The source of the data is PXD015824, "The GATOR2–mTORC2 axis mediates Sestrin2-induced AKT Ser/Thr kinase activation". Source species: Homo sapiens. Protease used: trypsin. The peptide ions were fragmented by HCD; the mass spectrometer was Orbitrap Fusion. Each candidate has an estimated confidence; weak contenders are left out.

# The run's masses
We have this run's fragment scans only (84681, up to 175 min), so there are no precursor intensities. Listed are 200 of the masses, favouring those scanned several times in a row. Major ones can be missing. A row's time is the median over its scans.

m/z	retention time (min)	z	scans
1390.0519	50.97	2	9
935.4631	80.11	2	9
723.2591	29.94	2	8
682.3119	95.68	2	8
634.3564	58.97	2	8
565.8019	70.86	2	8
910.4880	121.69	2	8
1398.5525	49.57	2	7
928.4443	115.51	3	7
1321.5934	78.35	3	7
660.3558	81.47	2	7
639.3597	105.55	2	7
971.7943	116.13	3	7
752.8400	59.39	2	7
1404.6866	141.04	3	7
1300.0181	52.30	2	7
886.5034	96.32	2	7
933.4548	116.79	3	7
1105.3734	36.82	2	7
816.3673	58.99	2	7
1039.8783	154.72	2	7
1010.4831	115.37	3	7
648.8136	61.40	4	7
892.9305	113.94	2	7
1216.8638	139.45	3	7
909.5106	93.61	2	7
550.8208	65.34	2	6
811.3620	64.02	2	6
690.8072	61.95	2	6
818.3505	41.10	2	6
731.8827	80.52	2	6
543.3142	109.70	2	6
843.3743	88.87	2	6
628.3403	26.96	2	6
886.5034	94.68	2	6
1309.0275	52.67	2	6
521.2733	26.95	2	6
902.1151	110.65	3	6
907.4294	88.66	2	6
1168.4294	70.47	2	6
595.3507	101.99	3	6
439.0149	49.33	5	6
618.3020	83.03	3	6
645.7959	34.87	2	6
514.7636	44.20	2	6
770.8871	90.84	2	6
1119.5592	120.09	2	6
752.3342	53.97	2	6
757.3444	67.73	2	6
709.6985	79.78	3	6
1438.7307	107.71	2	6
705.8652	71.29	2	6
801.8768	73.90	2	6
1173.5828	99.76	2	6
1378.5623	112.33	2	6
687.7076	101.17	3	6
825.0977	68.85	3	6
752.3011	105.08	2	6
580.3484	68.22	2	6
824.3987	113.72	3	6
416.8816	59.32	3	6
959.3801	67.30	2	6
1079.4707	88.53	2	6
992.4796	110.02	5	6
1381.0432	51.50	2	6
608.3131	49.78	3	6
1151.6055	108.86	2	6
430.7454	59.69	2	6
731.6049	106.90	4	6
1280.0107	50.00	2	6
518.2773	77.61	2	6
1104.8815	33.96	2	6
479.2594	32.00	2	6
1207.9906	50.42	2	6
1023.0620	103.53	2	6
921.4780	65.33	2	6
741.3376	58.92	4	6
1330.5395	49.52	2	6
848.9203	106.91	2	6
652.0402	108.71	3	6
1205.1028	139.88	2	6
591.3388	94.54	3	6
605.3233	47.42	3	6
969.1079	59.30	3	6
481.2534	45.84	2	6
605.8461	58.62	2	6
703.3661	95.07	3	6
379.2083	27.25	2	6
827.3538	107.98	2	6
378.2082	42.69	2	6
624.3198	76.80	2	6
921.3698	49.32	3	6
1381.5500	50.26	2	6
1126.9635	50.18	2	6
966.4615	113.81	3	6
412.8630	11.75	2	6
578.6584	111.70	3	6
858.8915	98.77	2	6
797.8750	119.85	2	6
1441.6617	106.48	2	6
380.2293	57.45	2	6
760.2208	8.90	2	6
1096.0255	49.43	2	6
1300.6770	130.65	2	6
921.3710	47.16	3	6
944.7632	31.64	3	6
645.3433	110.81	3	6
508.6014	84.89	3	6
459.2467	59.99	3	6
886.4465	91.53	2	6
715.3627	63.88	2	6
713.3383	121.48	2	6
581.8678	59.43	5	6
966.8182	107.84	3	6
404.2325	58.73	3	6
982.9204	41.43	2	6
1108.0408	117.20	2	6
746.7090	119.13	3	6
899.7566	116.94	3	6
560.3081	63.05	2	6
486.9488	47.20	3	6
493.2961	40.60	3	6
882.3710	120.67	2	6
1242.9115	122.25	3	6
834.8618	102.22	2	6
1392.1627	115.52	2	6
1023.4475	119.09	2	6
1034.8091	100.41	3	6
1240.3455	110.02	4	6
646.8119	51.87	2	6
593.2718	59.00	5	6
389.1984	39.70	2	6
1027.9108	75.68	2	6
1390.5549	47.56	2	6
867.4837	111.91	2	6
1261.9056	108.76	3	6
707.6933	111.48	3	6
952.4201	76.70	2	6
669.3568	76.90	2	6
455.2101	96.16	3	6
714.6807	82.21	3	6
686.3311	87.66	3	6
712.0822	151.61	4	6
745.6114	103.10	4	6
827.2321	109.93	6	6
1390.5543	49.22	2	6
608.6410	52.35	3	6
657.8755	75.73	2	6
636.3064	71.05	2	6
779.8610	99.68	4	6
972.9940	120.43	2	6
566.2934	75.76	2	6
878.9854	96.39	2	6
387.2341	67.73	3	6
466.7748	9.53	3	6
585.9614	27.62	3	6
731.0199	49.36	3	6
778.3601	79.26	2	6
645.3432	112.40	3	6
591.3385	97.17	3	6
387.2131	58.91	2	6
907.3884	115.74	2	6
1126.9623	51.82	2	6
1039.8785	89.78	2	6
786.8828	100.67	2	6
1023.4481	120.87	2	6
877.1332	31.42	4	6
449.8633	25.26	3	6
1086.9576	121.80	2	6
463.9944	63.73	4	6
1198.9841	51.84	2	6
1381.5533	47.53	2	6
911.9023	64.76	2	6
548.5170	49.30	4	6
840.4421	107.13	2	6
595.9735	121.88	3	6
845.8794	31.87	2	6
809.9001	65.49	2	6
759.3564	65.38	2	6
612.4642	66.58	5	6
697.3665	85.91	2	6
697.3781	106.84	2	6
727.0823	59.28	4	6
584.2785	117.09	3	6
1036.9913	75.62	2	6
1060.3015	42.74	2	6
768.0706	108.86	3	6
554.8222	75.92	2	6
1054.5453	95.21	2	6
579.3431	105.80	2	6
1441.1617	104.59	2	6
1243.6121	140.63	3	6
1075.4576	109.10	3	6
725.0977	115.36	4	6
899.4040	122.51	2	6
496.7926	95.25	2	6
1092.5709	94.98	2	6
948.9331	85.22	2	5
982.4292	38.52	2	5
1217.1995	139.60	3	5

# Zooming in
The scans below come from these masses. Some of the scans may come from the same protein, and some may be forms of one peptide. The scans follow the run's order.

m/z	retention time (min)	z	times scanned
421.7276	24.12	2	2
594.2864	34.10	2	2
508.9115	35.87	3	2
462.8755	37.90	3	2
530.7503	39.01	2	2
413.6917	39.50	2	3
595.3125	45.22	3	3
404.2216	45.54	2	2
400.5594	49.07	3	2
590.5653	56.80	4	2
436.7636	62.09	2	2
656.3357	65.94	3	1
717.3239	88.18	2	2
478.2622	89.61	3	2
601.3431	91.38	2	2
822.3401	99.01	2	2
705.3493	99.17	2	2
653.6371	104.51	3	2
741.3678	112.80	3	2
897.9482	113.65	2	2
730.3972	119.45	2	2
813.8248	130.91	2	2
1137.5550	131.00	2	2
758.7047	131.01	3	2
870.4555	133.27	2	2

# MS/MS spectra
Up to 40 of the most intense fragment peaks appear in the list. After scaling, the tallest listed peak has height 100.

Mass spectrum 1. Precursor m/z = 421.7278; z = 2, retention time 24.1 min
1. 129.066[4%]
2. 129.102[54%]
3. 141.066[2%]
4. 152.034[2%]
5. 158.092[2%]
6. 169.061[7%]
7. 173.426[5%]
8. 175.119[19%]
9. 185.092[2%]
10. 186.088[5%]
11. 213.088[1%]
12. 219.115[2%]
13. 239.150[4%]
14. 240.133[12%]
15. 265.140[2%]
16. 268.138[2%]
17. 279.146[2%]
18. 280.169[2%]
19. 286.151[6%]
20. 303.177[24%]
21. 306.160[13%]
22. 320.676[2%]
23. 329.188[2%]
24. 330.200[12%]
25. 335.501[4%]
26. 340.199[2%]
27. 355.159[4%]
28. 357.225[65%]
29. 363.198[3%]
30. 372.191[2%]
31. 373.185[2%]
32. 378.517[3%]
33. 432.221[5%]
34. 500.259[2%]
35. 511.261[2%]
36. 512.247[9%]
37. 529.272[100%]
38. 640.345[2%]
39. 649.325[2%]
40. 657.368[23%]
Match: GQKPEQR (confident)
Labelled peaks:
1. 129.066[4%] <?>
2. 129.102[54%] <?>
3. 141.066[2%] <?>
4. 152.034[2%] <?>
5. 158.092[2%] <a2>
6. 169.061[7%] <b2-NH3>
7. 173.426[5%] <?>
8. 175.119[19%] <y1>
9. 185.092[2%] <?>
10. 186.088[5%] <b2>
11. 213.088[1%] <?>
12. 219.115[2%] <?>
13. 239.150[4%] <?>
14. 240.133[12%] <?>
15. 265.140[2%] <y4^2+>
16. 268.138[2%] <?>
17. 279.146[2%] <?>
18. 280.169[2%] <?>
19. 286.151[6%] <y2-NH3>
20. 303.177[24%] <y2>
21. 306.160[13%] <?>
22. 320.676[2%] <y5-NH3^2+>
23. 329.188[2%] <y5^2+>
24. 330.200[12%] <?>
25. 335.501[4%] <?>
26. 340.199[2%] <?>
27. 355.159[4%] <int. PEQ>
28. 357.225[65%] <?>
29. 363.198[3%] <?>
30. 372.191[2%] <?>
31. 373.185[2%] <?>
32. 378.517[3%] <?>
33. 432.221[5%] <y3>
34. 500.259[2%] <?>
35. 511.261[2%] <y4-H2O>
36. 512.247[9%] <y4-NH3>
37. 529.272[100%] <y4>
38. 640.345[2%] <y5-NH3>
39. 649.325[2%] <?>
40. 657.368[23%] <y5>

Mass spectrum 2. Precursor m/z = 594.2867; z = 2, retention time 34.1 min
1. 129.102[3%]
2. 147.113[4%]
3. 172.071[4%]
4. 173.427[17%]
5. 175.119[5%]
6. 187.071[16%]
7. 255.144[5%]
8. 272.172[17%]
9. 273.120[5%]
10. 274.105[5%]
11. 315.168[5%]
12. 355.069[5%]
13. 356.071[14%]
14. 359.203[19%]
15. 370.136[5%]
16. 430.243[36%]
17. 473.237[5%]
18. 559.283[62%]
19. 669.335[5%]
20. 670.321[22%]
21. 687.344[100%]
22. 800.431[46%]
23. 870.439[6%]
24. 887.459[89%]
Match: GGGESLQEASPR (confident)
Labelled peaks:
1. 129.102[3%] <?>
2. 147.113[4%] <?>
3. 172.071[4%] <b3>
4. 173.427[17%] <?>
5. 175.119[5%] <y1>
6. 187.071[16%] <int. GE>
7. 255.144[5%] <y2-NH3>
8. 272.172[17%] <y2>
9. 273.120[5%] <?>
10. 274.105[5%] <int. GES>
11. 315.168[5%] <?>
12. 355.069[5%] <?>
13. 356.071[14%] <?>
14. 359.203[19%] <y3>
15. 370.136[5%] <b5-H2O>
16. 430.243[36%] <y4>
17. 473.237[5%] <?>
18. 559.283[62%] <y5>
19. 669.335[5%] <y6-H2O>
20. 670.321[22%] <y6-NH3>
21. 687.344[100%] <y6>
22. 800.431[46%] <y7>
23. 870.439[6%] <y8-NH3>
24. 887.459[89%] <y8>

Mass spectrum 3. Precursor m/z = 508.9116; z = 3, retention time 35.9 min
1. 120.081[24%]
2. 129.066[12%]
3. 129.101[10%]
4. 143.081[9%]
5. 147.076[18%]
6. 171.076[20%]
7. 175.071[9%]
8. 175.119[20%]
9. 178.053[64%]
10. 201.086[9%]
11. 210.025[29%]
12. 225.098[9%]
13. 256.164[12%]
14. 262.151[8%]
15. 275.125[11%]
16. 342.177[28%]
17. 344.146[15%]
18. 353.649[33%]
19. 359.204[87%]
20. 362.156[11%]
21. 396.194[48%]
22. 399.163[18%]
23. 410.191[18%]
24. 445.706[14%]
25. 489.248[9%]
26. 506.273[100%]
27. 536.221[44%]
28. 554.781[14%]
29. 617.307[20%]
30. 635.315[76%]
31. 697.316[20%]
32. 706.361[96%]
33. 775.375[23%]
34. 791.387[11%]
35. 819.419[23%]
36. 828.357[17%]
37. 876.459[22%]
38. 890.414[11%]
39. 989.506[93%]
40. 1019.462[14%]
Match: QSC(cam)RSSLAELM(ox)AR (fairly confident)
Labelled peaks:
1. 120.081[24%] <?>
2. 129.066[12%] <?>
3. 129.101[10%] <?>
4. 143.081[9%] <?>
5. 147.076[18%] <?>
6. 171.076[20%] <?>
7. 175.071[9%] <?>
8. 175.119[20%] <y1>
9. 178.053[64%] <?>
10. 201.086[9%] <?>
11. 210.025[29%] <?>
12. 225.098[9%] <?>
13. 256.164[12%] <?>
14. 262.151[8%] <?>
15. 275.125[11%] <?>
16. 342.177[28%] <?>
17. 344.146[15%] <?>
18. 353.649[33%] <b6^2+>
19. 359.204[87%] <?>
20. 362.156[11%] <?>
21. 396.194[48%] <?>
22. 399.163[18%] <?>
23. 410.191[18%] <b7^2+>
24. 445.706[14%] <b8^2+>
25. 489.248[9%] <y4-NH3>
26. 506.273[100%] <y4>
27. 536.221[44%] <?>
28. 554.781[14%] <?>
29. 617.307[20%] <y5-H2O>
30. 635.315[76%] <y5>
31. 697.316[20%] <?>
32. 706.361[96%] <y6>
33. 775.375[23%] <?>
34. 791.387[11%] <?>
35. 819.419[23%] <?>
36. 828.357[17%] <?>
37. 876.459[22%] <?>
38. 890.414[11%] <b8>
39. 989.506[93%] <?>
40. 1019.462[14%] <b9>

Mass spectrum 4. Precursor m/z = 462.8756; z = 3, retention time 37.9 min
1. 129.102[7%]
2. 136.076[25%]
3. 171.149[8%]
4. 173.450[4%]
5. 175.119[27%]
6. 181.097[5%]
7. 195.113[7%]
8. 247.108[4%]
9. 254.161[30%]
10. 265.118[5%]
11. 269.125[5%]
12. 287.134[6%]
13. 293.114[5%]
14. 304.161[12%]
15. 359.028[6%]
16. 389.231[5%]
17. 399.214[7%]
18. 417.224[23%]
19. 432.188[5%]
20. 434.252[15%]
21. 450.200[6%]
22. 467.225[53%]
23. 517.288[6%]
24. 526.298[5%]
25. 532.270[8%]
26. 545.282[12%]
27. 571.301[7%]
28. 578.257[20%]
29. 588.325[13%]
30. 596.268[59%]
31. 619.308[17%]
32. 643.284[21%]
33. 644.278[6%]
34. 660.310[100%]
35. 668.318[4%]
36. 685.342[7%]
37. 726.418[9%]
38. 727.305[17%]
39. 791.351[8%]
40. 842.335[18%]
Match: RPYQDMEYER (confident)
Labelled peaks:
1. 129.102[7%] <?>
2. 136.076[25%] <immonium Y>
3. 171.149[8%] <?>
4. 173.450[4%] <?>
5. 175.119[27%] <y1>
6. 181.097[5%] <?>
7. 195.113[7%] <?>
8. 247.108[4%] <?>
9. 254.161[30%] <b2>
10. 265.118[5%] <int. EY-CO>
11. 269.125[5%] <?>
12. 287.134[6%] <y2-NH3>
13. 293.114[5%] <int. EY>
14. 304.161[12%] <y2>
15. 359.028[6%] <?>
16. 389.231[5%] <a3>
17. 399.214[7%] <b3-H2O>
18. 417.224[23%] <b3>
19. 432.188[5%] <?>
20. 434.252[15%] <?>
21. 450.200[6%] <y3-NH3>
22. 467.225[53%] <y3>
23. 517.288[6%] <a4>
24. 526.298[5%] <?>
25. 532.270[8%] <?>
26. 545.282[12%] <b4>
27. 571.301[7%] <?>
28. 578.257[20%] <y4-H2O>
29. 588.325[13%] <?>
30. 596.268[59%] <y4>
31. 619.308[17%] <?>
32. 643.284[21%] <b5-NH3>
33. 644.278[6%] <?>
34. 660.310[100%] <b5>
35. 668.318[4%] <?>
36. 685.342[7%] <?>
37. 726.418[9%] <?>
38. 727.305[17%] <y5>
39. 791.351[8%] <b6>
40. 842.335[18%] <y6>

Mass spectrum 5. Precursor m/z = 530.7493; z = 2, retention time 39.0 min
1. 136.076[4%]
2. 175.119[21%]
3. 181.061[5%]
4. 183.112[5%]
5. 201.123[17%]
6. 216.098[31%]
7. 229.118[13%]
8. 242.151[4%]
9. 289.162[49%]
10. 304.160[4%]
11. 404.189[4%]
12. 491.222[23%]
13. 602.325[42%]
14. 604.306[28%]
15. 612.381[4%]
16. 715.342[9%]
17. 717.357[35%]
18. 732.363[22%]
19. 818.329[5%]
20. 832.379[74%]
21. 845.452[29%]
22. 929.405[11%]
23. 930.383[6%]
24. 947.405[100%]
Match: IDDDANLER (confident)
Labelled peaks:
1. 136.076[4%] <?>
2. 175.119[21%] <y1>
3. 181.061[5%] <?>
4. 183.112[5%] <?>
5. 201.123[17%] <a2>
6. 216.098[31%] <?>
7. 229.118[13%] <b2>
8. 242.151[4%] <?>
9. 289.162[49%] <?>
10. 304.160[4%] <y2>
11. 404.189[4%] <?>
12. 491.222[23%] <?>
13. 602.325[42%] <y5>
14. 604.306[28%] <?>
15. 612.381[4%] <?>
16. 715.342[9%] <?>
17. 717.357[35%] <y6>
18. 732.363[22%] <?>
19. 818.329[5%] <?>
20. 832.379[74%] <y7>
21. 845.452[29%] <?>
22. 929.405[11%] <?>
23. 930.383[6%] <y8-NH3>
24. 947.405[100%] <y8>

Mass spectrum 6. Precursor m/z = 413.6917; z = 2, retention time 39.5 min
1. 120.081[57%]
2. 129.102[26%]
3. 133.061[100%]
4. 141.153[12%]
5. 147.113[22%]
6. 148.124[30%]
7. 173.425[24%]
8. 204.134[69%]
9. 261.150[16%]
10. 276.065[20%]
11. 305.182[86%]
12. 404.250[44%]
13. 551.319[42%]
Match: DC(cam)FVTGK (confident)
Labelled peaks:
1. 120.081[57%] <immonium F>
2. 129.102[26%] <y1-H2O>
3. 133.061[100%] <?>
4. 141.153[12%] <?>
5. 147.113[22%] <y1>
6. 148.124[30%] <?>
7. 173.425[24%] <?>
8. 204.134[69%] <y2>
9. 261.150[16%] <?>
10. 276.065[20%] <b2>
11. 305.182[86%] <y3>
12. 404.250[44%] <y4>
13. 551.319[42%] <y5>

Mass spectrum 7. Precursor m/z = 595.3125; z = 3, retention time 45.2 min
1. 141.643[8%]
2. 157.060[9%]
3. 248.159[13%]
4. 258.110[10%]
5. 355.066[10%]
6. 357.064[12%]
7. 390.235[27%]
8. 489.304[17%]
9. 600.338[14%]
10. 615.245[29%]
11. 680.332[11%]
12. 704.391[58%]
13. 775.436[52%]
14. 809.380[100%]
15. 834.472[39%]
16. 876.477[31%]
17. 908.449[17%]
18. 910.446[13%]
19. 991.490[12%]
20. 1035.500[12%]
Match: AALAHSEEVTASQVAATK (fairly confident)
Labelled peaks:
1. 141.643[8%] <?>
2. 157.060[9%] <?>
3. 248.159[13%] <y2>
4. 258.110[10%] <?>
5. 355.066[10%] <?>
6. 357.064[12%] <?>
7. 390.235[27%] <y4>
8. 489.304[17%] <y5>
9. 600.338[14%] <y6-NH3>
10. 615.245[29%] <?>
11. 680.332[11%] <b7>
12. 704.391[58%] <y7>
13. 775.436[52%] <y8>
14. 809.380[100%] <b8>
15. 834.472[39%] <?>
16. 876.477[31%] <y9>
17. 908.449[17%] <b9>
18. 910.446[13%] <?>
19. 991.490[12%] <b10-H2O>
20. 1035.500[12%] <?>

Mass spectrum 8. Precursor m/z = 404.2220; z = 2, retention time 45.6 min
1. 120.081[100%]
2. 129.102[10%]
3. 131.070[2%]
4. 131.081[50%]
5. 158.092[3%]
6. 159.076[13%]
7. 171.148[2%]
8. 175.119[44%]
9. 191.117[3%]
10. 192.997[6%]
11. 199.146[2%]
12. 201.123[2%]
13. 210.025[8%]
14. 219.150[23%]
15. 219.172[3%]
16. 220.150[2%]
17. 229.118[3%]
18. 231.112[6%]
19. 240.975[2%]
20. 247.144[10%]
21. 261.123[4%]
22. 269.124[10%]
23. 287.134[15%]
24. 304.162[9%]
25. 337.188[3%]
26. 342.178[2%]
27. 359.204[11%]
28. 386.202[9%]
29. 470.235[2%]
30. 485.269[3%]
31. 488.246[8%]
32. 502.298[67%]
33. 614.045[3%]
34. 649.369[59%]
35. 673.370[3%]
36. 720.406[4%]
Match: SAFVVER (confident)
Labelled peaks:
1. 120.081[100%] <immonium F>
2. 129.102[10%] <?>
3. 131.070[2%] <?>
4. 131.081[50%] <a2>
5. 158.092[3%] <y1-NH3>
6. 159.076[13%] <b2>
7. 171.148[2%] <int. VV-CO>
8. 175.119[44%] <y1>
9. 191.117[3%] <?>
10. 192.997[6%] <?>
11. 199.146[2%] <int. VV>
12. 201.123[2%] <int. VE-CO>
13. 210.025[8%] <?>
14. 219.150[23%] <int. FV-CO>
15. 219.172[3%] <?>
16. 220.150[2%] <?>
17. 229.118[3%] <int. VE>
18. 231.112[6%] <?>
19. 240.975[2%] <?>
20. 247.144[10%] <int. FV>
21. 261.123[4%] <?>
22. 269.124[10%] <?>
23. 287.134[15%] <y2-NH3>
24. 304.162[9%] <y2>
25. 337.188[3%] <?>
26. 342.178[2%] <?>
27. 359.204[11%] <?>
28. 386.202[9%] <y3-NH3>
29. 470.235[2%] <?>
30. 485.269[3%] <y4-NH3>
31. 488.246[8%] <?>
32. 502.298[67%] <y4>
33. 614.045[3%] <?>
34. 649.369[59%] <y5>
35. 673.370[3%] <?>
36. 720.406[4%] <y6>

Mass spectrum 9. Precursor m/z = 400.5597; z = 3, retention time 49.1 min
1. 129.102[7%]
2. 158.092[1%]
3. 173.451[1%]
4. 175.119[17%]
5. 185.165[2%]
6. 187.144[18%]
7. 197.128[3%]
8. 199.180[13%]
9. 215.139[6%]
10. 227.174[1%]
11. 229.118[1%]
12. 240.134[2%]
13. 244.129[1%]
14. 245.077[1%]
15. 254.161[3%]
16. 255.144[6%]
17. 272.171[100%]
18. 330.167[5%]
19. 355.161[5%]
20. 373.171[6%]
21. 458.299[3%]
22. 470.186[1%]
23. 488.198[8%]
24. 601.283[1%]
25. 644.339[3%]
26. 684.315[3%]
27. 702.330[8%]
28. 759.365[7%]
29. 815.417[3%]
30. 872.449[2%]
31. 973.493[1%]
Match: LLTLDEKDPR (confident)
Labelled peaks:
1. 129.102[7%] <?>
2. 158.092[1%] <y1-NH3>
3. 173.451[1%] <?>
4. 175.119[17%] <y1>
5. 185.165[2%] <?>
6. 187.144[18%] <int. LT-CO>
7. 197.128[3%] <int. LT-H2O>
8. 199.180[13%] <a2>
9. 215.139[6%] <int. LT>
10. 227.174[1%] <b2>
11. 229.118[1%] <int. LD>
12. 240.134[2%] <?>
13. 244.129[1%] <int. KD>
14. 245.077[1%] <int. DE>
15. 254.161[3%] <y2-H2O>
16. 255.144[6%] <y2-NH3>
17. 272.171[100%] <y2>
18. 330.167[5%] <int. TLD>
19. 355.161[5%] <int. DEK-H2O>
20. 373.171[6%] <int. DEK>
21. 458.299[3%] <?>
22. 470.186[1%] <?>
23. 488.198[8%] <int. DEKD>
24. 601.283[1%] <?>
25. 644.339[3%] <y5>
26. 684.315[3%] <?>
27. 702.330[8%] <?>
28. 759.365[7%] <y6>
29. 815.417[3%] <?>
30. 872.449[2%] <y7>
31. 973.493[1%] <y8>

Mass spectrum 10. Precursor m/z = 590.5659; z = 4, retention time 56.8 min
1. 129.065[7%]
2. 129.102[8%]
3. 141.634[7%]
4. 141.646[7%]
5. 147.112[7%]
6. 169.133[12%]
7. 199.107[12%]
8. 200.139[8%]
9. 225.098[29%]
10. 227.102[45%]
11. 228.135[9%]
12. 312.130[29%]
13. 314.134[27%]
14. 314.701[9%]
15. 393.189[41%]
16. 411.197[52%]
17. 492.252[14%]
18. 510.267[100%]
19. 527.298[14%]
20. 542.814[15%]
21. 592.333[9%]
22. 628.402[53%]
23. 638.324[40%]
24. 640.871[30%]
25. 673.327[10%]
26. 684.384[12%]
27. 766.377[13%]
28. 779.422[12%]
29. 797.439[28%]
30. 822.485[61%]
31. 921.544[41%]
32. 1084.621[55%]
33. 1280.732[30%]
Match: SHSVVQQPESPVYVGHPVSVVK (confident)
Labelled peaks:
1. 129.065[7%] <?>
2. 129.102[8%] <y1-H2O>
3. 141.634[7%] <?>
4. 141.646[7%] <?>
5. 147.112[7%] <y1>
6. 169.133[12%] <?>
7. 199.107[12%] <int. PE-CO>
8. 200.139[8%] <int. VQ-CO>
9. 225.098[29%] <b2>
10. 227.102[45%] <int. PE>
11. 228.135[9%] <int. VQ>
12. 312.130[29%] <b3>
13. 314.134[27%] <int. PES>
14. 314.701[9%] <y6^2+>
15. 393.189[41%] <b4-H2O>
16. 411.197[52%] <b4>
17. 492.252[14%] <b5-H2O>
18. 510.267[100%] <b5>
19. 527.298[14%] <?>
20. 542.814[15%] <y10^2+>
21. 592.333[9%] <?>
22. 628.402[53%] <y6>
23. 638.324[40%] <b6>
24. 640.871[30%] <y12^2+>
25. 673.327[10%] <?>
26. 684.384[12%] <y13^2+>
27. 766.377[13%] <b7>
28. 779.422[12%] <?>
29. 797.439[28%] <y15^2+>
30. 822.485[61%] <y8>
31. 921.544[41%] <y9>
32. 1084.621[55%] <y10>
33. 1280.732[30%] <y12>

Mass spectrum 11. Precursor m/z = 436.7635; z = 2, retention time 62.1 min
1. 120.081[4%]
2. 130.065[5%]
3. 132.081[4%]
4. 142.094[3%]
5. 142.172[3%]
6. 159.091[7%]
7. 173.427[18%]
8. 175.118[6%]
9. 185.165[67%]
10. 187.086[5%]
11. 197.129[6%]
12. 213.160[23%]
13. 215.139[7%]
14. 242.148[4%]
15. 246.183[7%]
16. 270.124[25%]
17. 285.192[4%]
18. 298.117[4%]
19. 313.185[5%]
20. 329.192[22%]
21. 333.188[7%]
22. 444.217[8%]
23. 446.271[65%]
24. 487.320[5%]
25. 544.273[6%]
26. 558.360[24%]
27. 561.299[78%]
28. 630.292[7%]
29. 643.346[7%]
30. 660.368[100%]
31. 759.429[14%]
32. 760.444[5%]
Match: IVVN(deam)LTGR (confident)
Labelled peaks:
1. 120.081[4%] <?>
2. 130.065[5%] <?>
3. 132.081[4%] <?>
4. 142.094[3%] <?>
5. 142.172[3%] <?>
6. 159.091[7%] <?>
7. 173.427[18%] <?>
8. 175.118[6%] <y1>
9. 185.165[67%] <a2>
10. 187.086[5%] <?>
11. 197.129[6%] <int. LT-H2O>
12. 213.160[23%] <b2>
13. 215.139[7%] <int. LT>
14. 242.148[4%] <?>
15. 246.183[7%] <?>
16. 270.124[25%] <?>
17. 285.192[4%] <?>
18. 298.117[4%] <?>
19. 313.185[5%] <?>
20. 329.192[22%] <?>
21. 333.188[7%] <y3>
22. 444.217[8%] <?>
23. 446.271[65%] <y4>
24. 487.320[5%] <?>
25. 544.273[6%] <y5-NH3>
26. 558.360[24%] <?>
27. 561.299[78%] <y5>
28. 630.292[7%] <?>
29. 643.346[7%] <y6-NH3>
30. 660.368[100%] <y6>
31. 759.429[14%] <y7>
32. 760.444[5%] <?>

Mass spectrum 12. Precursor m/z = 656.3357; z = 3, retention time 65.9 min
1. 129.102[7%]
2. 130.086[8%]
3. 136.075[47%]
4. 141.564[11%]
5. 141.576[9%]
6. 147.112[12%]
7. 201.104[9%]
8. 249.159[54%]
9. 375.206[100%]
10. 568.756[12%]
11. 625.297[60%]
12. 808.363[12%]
Match: LYEQHHVVQDMLVPMK (leaning)
Labelled peaks:
1. 129.102[7%] <y1-H2O>
2. 130.086[8%] <y1-NH3>
3. 136.075[47%] <immonium Y>
4. 141.564[11%] <?>
5. 141.576[9%] <?>
6. 147.112[12%] <y1>
7. 201.104[9%] <?>
8. 249.159[54%] <a2>
9. 375.206[100%] <y3>
10. 568.756[12%] <?>
11. 625.297[60%] <b10^2+>
12. 808.363[12%] <b6>

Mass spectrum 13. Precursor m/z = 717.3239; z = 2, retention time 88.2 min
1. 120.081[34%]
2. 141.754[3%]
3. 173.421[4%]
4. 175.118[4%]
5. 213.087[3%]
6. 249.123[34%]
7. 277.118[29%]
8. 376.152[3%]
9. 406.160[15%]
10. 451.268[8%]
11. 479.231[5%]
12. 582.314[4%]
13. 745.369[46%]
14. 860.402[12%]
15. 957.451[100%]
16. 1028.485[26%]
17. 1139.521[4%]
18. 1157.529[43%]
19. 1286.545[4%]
Match: FEEAPDYMYLR (confident)
Labelled peaks:
1. 120.081[34%] <immonium F>
2. 141.754[3%] <?>
3. 173.421[4%] <?>
4. 175.118[4%] <y1>
5. 213.087[3%] <int. PD>
6. 249.123[34%] <a2>
7. 277.118[29%] <b2>
8. 376.152[3%] <int. PDY>
9. 406.160[15%] <b3>
10. 451.268[8%] <y3>
11. 479.231[5%] <y7^2+>
12. 582.314[4%] <?>
13. 745.369[46%] <y5>
14. 860.402[12%] <y6>
15. 957.451[100%] <y7>
16. 1028.485[26%] <y8>
17. 1139.521[4%] <y9-H2O>
18. 1157.529[43%] <y9>
19. 1286.545[4%] <?>

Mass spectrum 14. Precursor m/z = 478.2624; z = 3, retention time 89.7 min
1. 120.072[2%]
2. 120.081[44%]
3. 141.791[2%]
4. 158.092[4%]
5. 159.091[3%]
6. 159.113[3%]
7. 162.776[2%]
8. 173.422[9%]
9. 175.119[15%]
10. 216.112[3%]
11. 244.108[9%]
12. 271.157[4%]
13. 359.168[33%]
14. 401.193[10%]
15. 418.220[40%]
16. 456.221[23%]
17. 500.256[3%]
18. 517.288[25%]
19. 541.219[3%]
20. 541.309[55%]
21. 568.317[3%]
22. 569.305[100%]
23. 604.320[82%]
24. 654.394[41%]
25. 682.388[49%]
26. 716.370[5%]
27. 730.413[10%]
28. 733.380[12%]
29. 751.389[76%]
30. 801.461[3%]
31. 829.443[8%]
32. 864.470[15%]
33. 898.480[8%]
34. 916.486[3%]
Match: SRDPIIFSVGWR (confident)
Labelled peaks:
1. 120.072[2%] <?>
2. 120.081[44%] <immonium F>
3. 141.791[2%] <?>
4. 158.092[4%] <y1-NH3>
5. 159.091[3%] <immonium W>
6. 159.113[3%] <?>
7. 162.776[2%] <?>
8. 173.422[9%] <?>
9. 175.119[15%] <y1>
10. 216.112[3%] <int. GW-CO>
11. 244.108[9%] <int. GW>
12. 271.157[4%] <?>
13. 359.168[33%] <b3>
14. 401.193[10%] <y3-NH3>
15. 418.220[40%] <y3>
16. 456.221[23%] <b4>
17. 500.256[3%] <?>
18. 517.288[25%] <y4>
19. 541.219[3%] <?>
20. 541.309[55%] <a5>
21. 568.317[3%] <?>
22. 569.305[100%] <b5>
23. 604.320[82%] <y5>
24. 654.394[41%] <a6>
25. 682.388[49%] <b6>
26. 716.370[5%] <?>
27. 730.413[10%] <?>
28. 733.380[12%] <y6-H2O>
29. 751.389[76%] <y6>
30. 801.461[3%] <?>
31. 829.443[8%] <?>
32. 864.470[15%] <y7>
33. 898.480[8%] <b8-H2O>
34. 916.486[3%] <b8>

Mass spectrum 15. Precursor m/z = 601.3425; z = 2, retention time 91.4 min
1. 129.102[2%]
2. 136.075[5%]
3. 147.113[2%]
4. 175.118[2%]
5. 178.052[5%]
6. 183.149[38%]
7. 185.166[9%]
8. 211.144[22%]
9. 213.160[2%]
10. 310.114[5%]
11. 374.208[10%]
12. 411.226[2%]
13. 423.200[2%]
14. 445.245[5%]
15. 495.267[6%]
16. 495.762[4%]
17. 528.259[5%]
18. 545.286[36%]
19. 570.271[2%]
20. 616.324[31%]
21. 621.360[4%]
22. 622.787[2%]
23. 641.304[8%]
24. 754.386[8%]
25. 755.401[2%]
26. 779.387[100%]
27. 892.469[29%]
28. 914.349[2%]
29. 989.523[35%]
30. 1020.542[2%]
Match: VIPLYAPLC(cam)R (confident)
Labelled peaks:
1. 129.102[2%] <?>
2. 136.075[5%] <immonium Y>
3. 147.113[2%] <?>
4. 175.118[2%] <y1>
5. 178.052[5%] <?>
6. 183.149[38%] <int. IP-CO>
7. 185.166[9%] <a2>
8. 211.144[22%] <int. IP>
9. 213.160[2%] <b2>
10. 310.114[5%] <?>
11. 374.208[10%] <int. PLY>
12. 411.226[2%] <?>
13. 423.200[2%] <?>
14. 445.245[5%] <int. PLYA>
15. 495.267[6%] <y8^2+>
16. 495.762[4%] <?>
17. 528.259[5%] <y4-NH3>
18. 545.286[36%] <y4>
19. 570.271[2%] <?>
20. 616.324[31%] <y5>
21. 621.360[4%] <?>
22. 622.787[2%] <?>
23. 641.304[8%] <?>
24. 754.386[8%] <?>
25. 755.401[2%] <?>
26. 779.387[100%] <y6>
27. 892.469[29%] <y7>
28. 914.349[2%] <?>
29. 989.523[35%] <y8>
30. 1020.542[2%] <?>
Another precursor seems to contribute: GDHLFALLSSETHQEDPITYK (4+, m/z 601.05): 147.113 -> y1, 310.114 -> b3, 411.226 -> y3, 423.200 -> b4, 621.360 -> y5, 641.304 -> b6, 754.386 -> b7

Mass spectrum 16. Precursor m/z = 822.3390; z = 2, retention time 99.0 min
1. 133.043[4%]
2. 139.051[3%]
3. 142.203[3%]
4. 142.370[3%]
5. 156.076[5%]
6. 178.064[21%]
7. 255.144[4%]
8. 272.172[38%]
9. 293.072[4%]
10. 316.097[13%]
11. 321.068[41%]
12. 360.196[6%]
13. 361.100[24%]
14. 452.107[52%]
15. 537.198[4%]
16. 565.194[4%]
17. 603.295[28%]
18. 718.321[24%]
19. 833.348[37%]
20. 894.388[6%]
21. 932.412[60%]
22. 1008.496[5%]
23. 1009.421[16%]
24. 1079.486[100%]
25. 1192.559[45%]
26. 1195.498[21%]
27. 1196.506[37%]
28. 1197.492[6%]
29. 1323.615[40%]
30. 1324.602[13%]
Match: C(cam)C(cam)MLFVDDMAEPR (confident)
Labelled peaks:
1. 133.043[4%] <a1>
2. 139.051[3%] <?>
3. 142.203[3%] <?>
4. 142.370[3%] <?>
5. 156.076[5%] <?>
6. 178.064[21%] <?>
7. 255.144[4%] <y2-NH3>
8. 272.172[38%] <y2>
9. 293.072[4%] <a2>
10. 316.097[13%] <?>
11. 321.068[41%] <b2>
12. 360.196[6%] <?>
13. 361.100[24%] <?>
14. 452.107[52%] <b3>
15. 537.198[4%] <a4>
16. 565.194[4%] <b4>
17. 603.295[28%] <y5>
18. 718.321[24%] <y6>
19. 833.348[37%] <y7>
20. 894.388[6%] <?>
21. 932.412[60%] <y8>
22. 1008.496[5%] <?>
23. 1009.421[16%] <?>
24. 1079.486[100%] <y9>
25. 1192.559[45%] <y10>
26. 1195.498[21%] <?>
27. 1196.506[37%] <?>
28. 1197.492[6%] <?>
29. 1323.615[40%] <y11>
30. 1324.602[13%] <?>

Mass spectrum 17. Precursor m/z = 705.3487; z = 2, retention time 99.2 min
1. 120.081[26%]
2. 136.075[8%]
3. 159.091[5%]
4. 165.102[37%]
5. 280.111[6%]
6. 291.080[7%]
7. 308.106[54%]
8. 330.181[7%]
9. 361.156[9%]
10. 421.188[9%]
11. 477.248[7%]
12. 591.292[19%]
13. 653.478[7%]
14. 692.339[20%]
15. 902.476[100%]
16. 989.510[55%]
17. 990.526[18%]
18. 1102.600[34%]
Match: FC(cam)LSPLTNLC(cam)GK (confident)
Labelled peaks:
1. 120.081[26%] <immonium F>
2. 136.075[8%] <?>
3. 159.091[5%] <?>
4. 165.102[37%] <?>
5. 280.111[6%] <a2>
6. 291.080[7%] <?>
7. 308.106[54%] <b2>
8. 330.181[7%] <?>
9. 361.156[9%] <int. C(cam)LS>
10. 421.188[9%] <b3>
11. 477.248[7%] <y4>
12. 591.292[19%] <y5>
13. 653.478[7%] <?>
14. 692.339[20%] <y6>
15. 902.476[100%] <y8>
16. 989.510[55%] <y9>
17. 990.526[18%] <?>
18. 1102.600[34%] <y10>

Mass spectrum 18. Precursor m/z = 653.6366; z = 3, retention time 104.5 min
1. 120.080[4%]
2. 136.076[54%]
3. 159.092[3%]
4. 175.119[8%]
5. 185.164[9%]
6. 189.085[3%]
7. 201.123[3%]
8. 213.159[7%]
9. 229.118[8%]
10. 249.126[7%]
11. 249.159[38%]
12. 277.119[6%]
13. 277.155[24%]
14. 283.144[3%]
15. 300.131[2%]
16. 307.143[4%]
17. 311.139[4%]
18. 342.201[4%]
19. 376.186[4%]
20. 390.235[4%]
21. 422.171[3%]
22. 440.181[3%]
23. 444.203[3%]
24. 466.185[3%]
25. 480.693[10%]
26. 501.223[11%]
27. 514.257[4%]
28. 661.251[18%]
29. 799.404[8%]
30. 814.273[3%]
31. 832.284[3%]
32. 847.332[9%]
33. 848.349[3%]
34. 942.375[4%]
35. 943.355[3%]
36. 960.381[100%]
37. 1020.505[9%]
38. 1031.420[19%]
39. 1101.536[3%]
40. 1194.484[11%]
Match: unknown

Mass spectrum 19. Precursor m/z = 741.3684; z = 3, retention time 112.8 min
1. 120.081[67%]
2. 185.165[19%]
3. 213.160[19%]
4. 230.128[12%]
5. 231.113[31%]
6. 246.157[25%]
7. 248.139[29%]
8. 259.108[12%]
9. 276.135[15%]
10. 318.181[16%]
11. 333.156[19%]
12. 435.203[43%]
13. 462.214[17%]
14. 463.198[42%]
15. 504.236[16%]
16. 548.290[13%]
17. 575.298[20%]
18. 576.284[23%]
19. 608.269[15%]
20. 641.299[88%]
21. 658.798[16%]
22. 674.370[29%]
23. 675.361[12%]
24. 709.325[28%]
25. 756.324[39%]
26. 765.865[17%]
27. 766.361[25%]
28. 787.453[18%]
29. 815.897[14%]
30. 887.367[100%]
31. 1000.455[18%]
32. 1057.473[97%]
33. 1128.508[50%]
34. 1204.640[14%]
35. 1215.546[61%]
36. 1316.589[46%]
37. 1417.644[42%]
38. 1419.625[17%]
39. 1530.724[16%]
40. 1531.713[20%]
Match: QFGFIVLTTSAGIMDHEEAR (confident)
Labelled peaks:
1. 120.081[67%] <immonium F>
2. 185.165[19%] <int. IV-CO>
3. 213.160[19%] <int. IV>
4. 230.128[12%] <?>
5. 231.113[31%] <?>
6. 246.157[25%] <y2>
7. 248.139[29%] <a2>
8. 259.108[12%] <b2-NH3>
9. 276.135[15%] <b2>
10. 318.181[16%] <int. GFI>
11. 333.156[19%] <b3>
12. 435.203[43%] <?>
13. 462.214[17%] <b4-H2O>
14. 463.198[42%] <b4-NH3>
15. 504.236[16%] <y4>
16. 548.290[13%] <?>
17. 575.298[20%] <b5-H2O>
18. 576.284[23%] <b5-NH3>
19. 608.269[15%] <y11^2+>
20. 641.299[88%] <y5>
21. 658.798[16%] <y12^2+>
22. 674.370[29%] <b6-H2O>
23. 675.361[12%] <?>
24. 709.325[28%] <y13^2+>
25. 756.324[39%] <y6>
26. 765.865[17%] <y14^2+>
27. 766.361[25%] <y14^2+ isotope>
28. 787.453[18%] <b7-H2O>
29. 815.897[14%] <?>
30. 887.367[100%] <y7>
31. 1000.455[18%] <y8>
32. 1057.473[97%] <y9>
33. 1128.508[50%] <y10>
34. 1204.640[14%] <b12-H2O>
35. 1215.546[61%] <y11>
36. 1316.589[46%] <y12>
37. 1417.644[42%] <y13>
38. 1419.625[17%] <?>
39. 1530.724[16%] <y14>
40. 1531.713[20%] <?>

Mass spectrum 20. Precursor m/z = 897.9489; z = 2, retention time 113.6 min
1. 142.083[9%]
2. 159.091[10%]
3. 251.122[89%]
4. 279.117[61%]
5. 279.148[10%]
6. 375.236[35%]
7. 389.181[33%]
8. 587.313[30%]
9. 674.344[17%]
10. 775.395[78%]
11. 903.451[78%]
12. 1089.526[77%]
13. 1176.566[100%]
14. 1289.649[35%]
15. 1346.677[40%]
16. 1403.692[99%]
Match: MFIGGLSWQTSPDSLR (confident)
Labelled peaks:
1. 142.083[9%] <?>
2. 159.091[10%] <immonium W>
3. 251.122[89%] <a2>
4. 279.117[61%] <b2>
5. 279.148[10%] <?>
6. 375.236[35%] <y3>
7. 389.181[33%] <?>
8. 587.313[30%] <y5>
9. 674.344[17%] <y6>
10. 775.395[78%] <y7>
11. 903.451[78%] <y8>
12. 1089.526[77%] <y9>
13. 1176.566[100%] <y10>
14. 1289.649[35%] <y11>
15. 1346.677[40%] <y12>
16. 1403.692[99%] <y13>

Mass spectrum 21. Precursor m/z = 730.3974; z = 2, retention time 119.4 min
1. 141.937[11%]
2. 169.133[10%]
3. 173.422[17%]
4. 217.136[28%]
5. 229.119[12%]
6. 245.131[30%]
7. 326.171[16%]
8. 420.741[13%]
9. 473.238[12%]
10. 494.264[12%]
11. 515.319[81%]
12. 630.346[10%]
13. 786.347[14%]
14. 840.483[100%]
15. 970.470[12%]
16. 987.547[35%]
Match: LMVEFPLDPALSK (fairly confident)
Labelled peaks:
1. 141.937[11%] <?>
2. 169.133[10%] <?>
3. 173.422[17%] <?>
4. 217.136[28%] <a2>
5. 229.119[12%] <int. VE>
6. 245.131[30%] <b2>
7. 326.171[16%] <int. PLD>
8. 420.741[13%] <y8^2+>
9. 473.238[12%] <b4>
10. 494.264[12%] <?>
11. 515.319[81%] <y5>
12. 630.346[10%] <y6>
13. 786.347[14%] <?>
14. 840.483[100%] <y8>
15. 970.470[12%] <?>
16. 987.547[35%] <y9>

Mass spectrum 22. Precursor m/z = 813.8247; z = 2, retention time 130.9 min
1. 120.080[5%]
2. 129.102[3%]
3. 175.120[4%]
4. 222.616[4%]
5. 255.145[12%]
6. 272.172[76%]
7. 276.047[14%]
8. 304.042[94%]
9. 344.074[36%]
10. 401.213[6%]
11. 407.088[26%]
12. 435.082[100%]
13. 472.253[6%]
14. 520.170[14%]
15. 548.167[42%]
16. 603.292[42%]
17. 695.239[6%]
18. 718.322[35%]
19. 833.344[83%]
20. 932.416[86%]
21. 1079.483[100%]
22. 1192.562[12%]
Compared with scan 16, this peptide measures about 17.03 Da lighter. Recurring here: that scan's y2, y5, y6, y7, y8, y9 and y10. Shifted by that mass: that scan's b2 to 304.042, b3 to 435.082, b4 to 548.167.
Match: C(pyrocam)C(cam)MLFVDDMAEPR (fairly confident)
Labelled peaks:
1. 120.080[5%] <immonium F>
2. 129.102[3%] <?>
3. 175.120[4%] <y1>
4. 222.616[4%] <?>
5. 255.145[12%] <y2-NH3>
6. 272.172[76%] <y2>
7. 276.047[14%] <a2>
8. 304.042[94%] <b2>
9. 344.074[36%] <?>
10. 401.213[6%] <y3>
11. 407.088[26%] <a3>
12. 435.082[100%] <b3>
13. 472.253[6%] <y4>
14. 520.170[14%] <a4>
15. 548.167[42%] <b4>
16. 603.292[42%] <y5>
17. 695.239[6%] <b5>
18. 718.322[35%] <y6>
19. 833.344[83%] <y7>
20. 932.416[86%] <y8>
21. 1079.483[100%] <y9>
22. 1192.562[12%] <y10>

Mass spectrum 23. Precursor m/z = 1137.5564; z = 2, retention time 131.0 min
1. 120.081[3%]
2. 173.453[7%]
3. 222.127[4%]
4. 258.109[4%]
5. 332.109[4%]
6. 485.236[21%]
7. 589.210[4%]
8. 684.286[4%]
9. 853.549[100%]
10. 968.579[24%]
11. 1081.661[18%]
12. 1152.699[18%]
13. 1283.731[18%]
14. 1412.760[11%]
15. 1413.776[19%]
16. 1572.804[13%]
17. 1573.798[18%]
Match: GEASEDLC(cam)EMALDPELLLLR (fairly confident)
Labelled peaks:
1. 120.081[3%] <?>
2. 173.453[7%] <?>
3. 222.127[4%] <?>
4. 258.109[4%] <b3>
5. 332.109[4%] <int. SED>
6. 485.236[21%] <?>
7. 589.210[4%] <b6>
8. 684.286[4%] <b7-H2O>
9. 853.549[100%] <y7>
10. 968.579[24%] <y8>
11. 1081.661[18%] <y9>
12. 1152.699[18%] <y10>
13. 1283.731[18%] <y11>
14. 1412.760[11%] <?>
15. 1413.776[19%] <?>
16. 1572.804[13%] <y13>
17. 1573.798[18%] <y13 isotope>

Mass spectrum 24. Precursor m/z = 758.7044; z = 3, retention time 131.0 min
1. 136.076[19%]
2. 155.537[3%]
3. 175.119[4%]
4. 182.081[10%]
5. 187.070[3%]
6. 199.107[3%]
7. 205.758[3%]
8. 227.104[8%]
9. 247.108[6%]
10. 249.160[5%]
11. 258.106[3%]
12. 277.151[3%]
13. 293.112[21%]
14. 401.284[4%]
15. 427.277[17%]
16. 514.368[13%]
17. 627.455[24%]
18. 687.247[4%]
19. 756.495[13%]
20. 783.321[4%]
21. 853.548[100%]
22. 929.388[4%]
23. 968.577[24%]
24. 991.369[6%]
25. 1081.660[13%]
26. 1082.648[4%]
Same neutral mass as scan 23, at another charge and at about the same time. Shared peaks include that scan's b3, y7, y8 and y9.
Match: GEASEDLC(cam)EMALDPELLLLR (confident)
Labelled peaks:
1. 136.076[19%] <?>
2. 155.537[3%] <?>
3. 175.119[4%] <y1>
4. 182.081[10%] <?>
5. 187.070[3%] <b2>
6. 199.107[3%] <int. PE-CO>
7. 205.758[3%] <?>
8. 227.104[8%] <int. PE>
9. 247.108[6%] <?>
10. 249.160[5%] <?>
11. 258.106[3%] <b3>
12. 277.151[3%] <?>
13. 293.112[21%] <?>
14. 401.284[4%] <y3>
15. 427.277[17%] <y7^2+>
16. 514.368[13%] <y4>
17. 627.455[24%] <y5>
18. 687.247[4%] <?>
19. 756.495[13%] <y6>
20. 783.321[4%] <?>
21. 853.548[100%] <y7>
22. 929.388[4%] <?>
23. 968.577[24%] <y8>
24. 991.369[6%] <b9>
25. 1081.660[13%] <y9>
26. 1082.648[4%] <?>

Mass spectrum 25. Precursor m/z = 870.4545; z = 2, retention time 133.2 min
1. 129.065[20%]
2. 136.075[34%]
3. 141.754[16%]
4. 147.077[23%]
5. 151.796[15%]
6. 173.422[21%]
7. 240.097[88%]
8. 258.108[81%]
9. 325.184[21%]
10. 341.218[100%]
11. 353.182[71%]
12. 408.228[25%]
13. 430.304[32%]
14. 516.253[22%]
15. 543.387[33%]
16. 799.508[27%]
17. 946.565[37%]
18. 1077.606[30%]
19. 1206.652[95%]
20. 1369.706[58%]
Match: EQLYEMFQQILGIK (confident)
Labelled peaks:
1. 129.065[20%] <?>
2. 136.075[34%] <immonium Y>
3. 141.754[16%] <?>
4. 147.077[23%] <?>
5. 151.796[15%] <?>
6. 173.422[21%] <?>
7. 240.097[88%] <b2-H2O>
8. 258.108[81%] <b2>
9. 325.184[21%] <?>
10. 341.218[100%] <?>
11. 353.182[71%] <b3-H2O>
12. 408.228[25%] <?>
13. 430.304[32%] <y4>
14. 516.253[22%] <b4-H2O>
15. 543.387[33%] <y5>
16. 799.508[27%] <y7>
17. 946.565[37%] <y8>
18. 1077.606[30%] <y9>
19. 1206.652[95%] <y10>
20. 1369.706[58%] <y11>

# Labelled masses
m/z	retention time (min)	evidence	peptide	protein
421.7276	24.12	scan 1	GQKPEQR	H1-10
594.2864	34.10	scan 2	GGGESLQEASPR	RBM10
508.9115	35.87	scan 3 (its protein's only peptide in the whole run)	QSC(cam)RSSLAELM(ox)AR	WWC3 (rests on one peptide)
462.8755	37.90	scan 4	RPYQDMEYER	RBM10
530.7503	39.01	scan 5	IDDDANLER	ADH4
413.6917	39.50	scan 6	DC(cam)FVTGK	BMS1
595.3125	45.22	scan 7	AALAHSEEVTASQVAATK	PLEC
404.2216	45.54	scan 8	SAFVVER	STAT3
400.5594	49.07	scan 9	LLTLDEKDPR	RPS9
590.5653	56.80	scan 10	SHSVVQQPESPVYVGHPVSVVK	E2F7
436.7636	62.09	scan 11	IVVN(deam)LTGR	RPS15A
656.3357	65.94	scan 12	LYEQHHVVQDMLVPMK (uncertain)	DHCR24, if the peptide is right
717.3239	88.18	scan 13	FEEAPDYMYLR	CSNK1A1
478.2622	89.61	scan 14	SRDPIIFSVGWR	BMS1
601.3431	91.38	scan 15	VIPLYAPLC(cam)R	ADH4
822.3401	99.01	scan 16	C(cam)C(cam)MLFVDDMAEPR	CCAR2
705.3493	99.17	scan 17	FC(cam)LSPLTNLC(cam)GK	ADH4
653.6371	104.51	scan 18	unlabelled	-
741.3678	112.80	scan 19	QFGFIVLTTSAGIMDHEEAR	RPS15A
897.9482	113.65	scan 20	MFIGGLSWQTSPDSLR	MSI2
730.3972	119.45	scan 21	LMVEFPLDPALSK	DHX38
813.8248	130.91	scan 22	C(pyrocam)C(cam)MLFVDDMAEPR	CCAR2
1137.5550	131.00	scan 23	GEASEDLC(cam)EMALDPELLLLR	CCAR2
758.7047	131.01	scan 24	GEASEDLC(cam)EMALDPELLLLR	CCAR2
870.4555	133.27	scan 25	EQLYEMFQQILGIK	CADPS2

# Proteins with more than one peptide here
- Scans 2 and 4: 2 peptides of Isoform 5 of RNA-binding protein 10 (RBM10, P98175-5). These scans cover residues 21-32 and 61-70 of its 995 residues.
- Scans 5, 15 and 17: 3 peptides of All-trans-retinol dehydrogenase [NAD(+)] ADH4 (ADH4, P08319). These scans cover residues 91-100, 104-115 and 166-174 of its 380 residues.
- Scans 6 and 14: 2 peptides of Ribosome biogenesis protein BMS1 homolog (BMS1, Q14692). These scans cover residues 756-762 and 938-949 of its 1282 residues.
- Scans 11 and 19: 2 peptides of Small ribosomal subunit protein uS8 (RPS15A, P62244). These scans cover residues 61-68 and 98-117 of its 130 residues.
- Scans 16, 22, 23 and 24: 2 peptides of Cell cycle and apoptosis regulator protein 2 (CCAR2, Q8N163). These scans cover residues 324-336 and 637-656 of its 923 residues.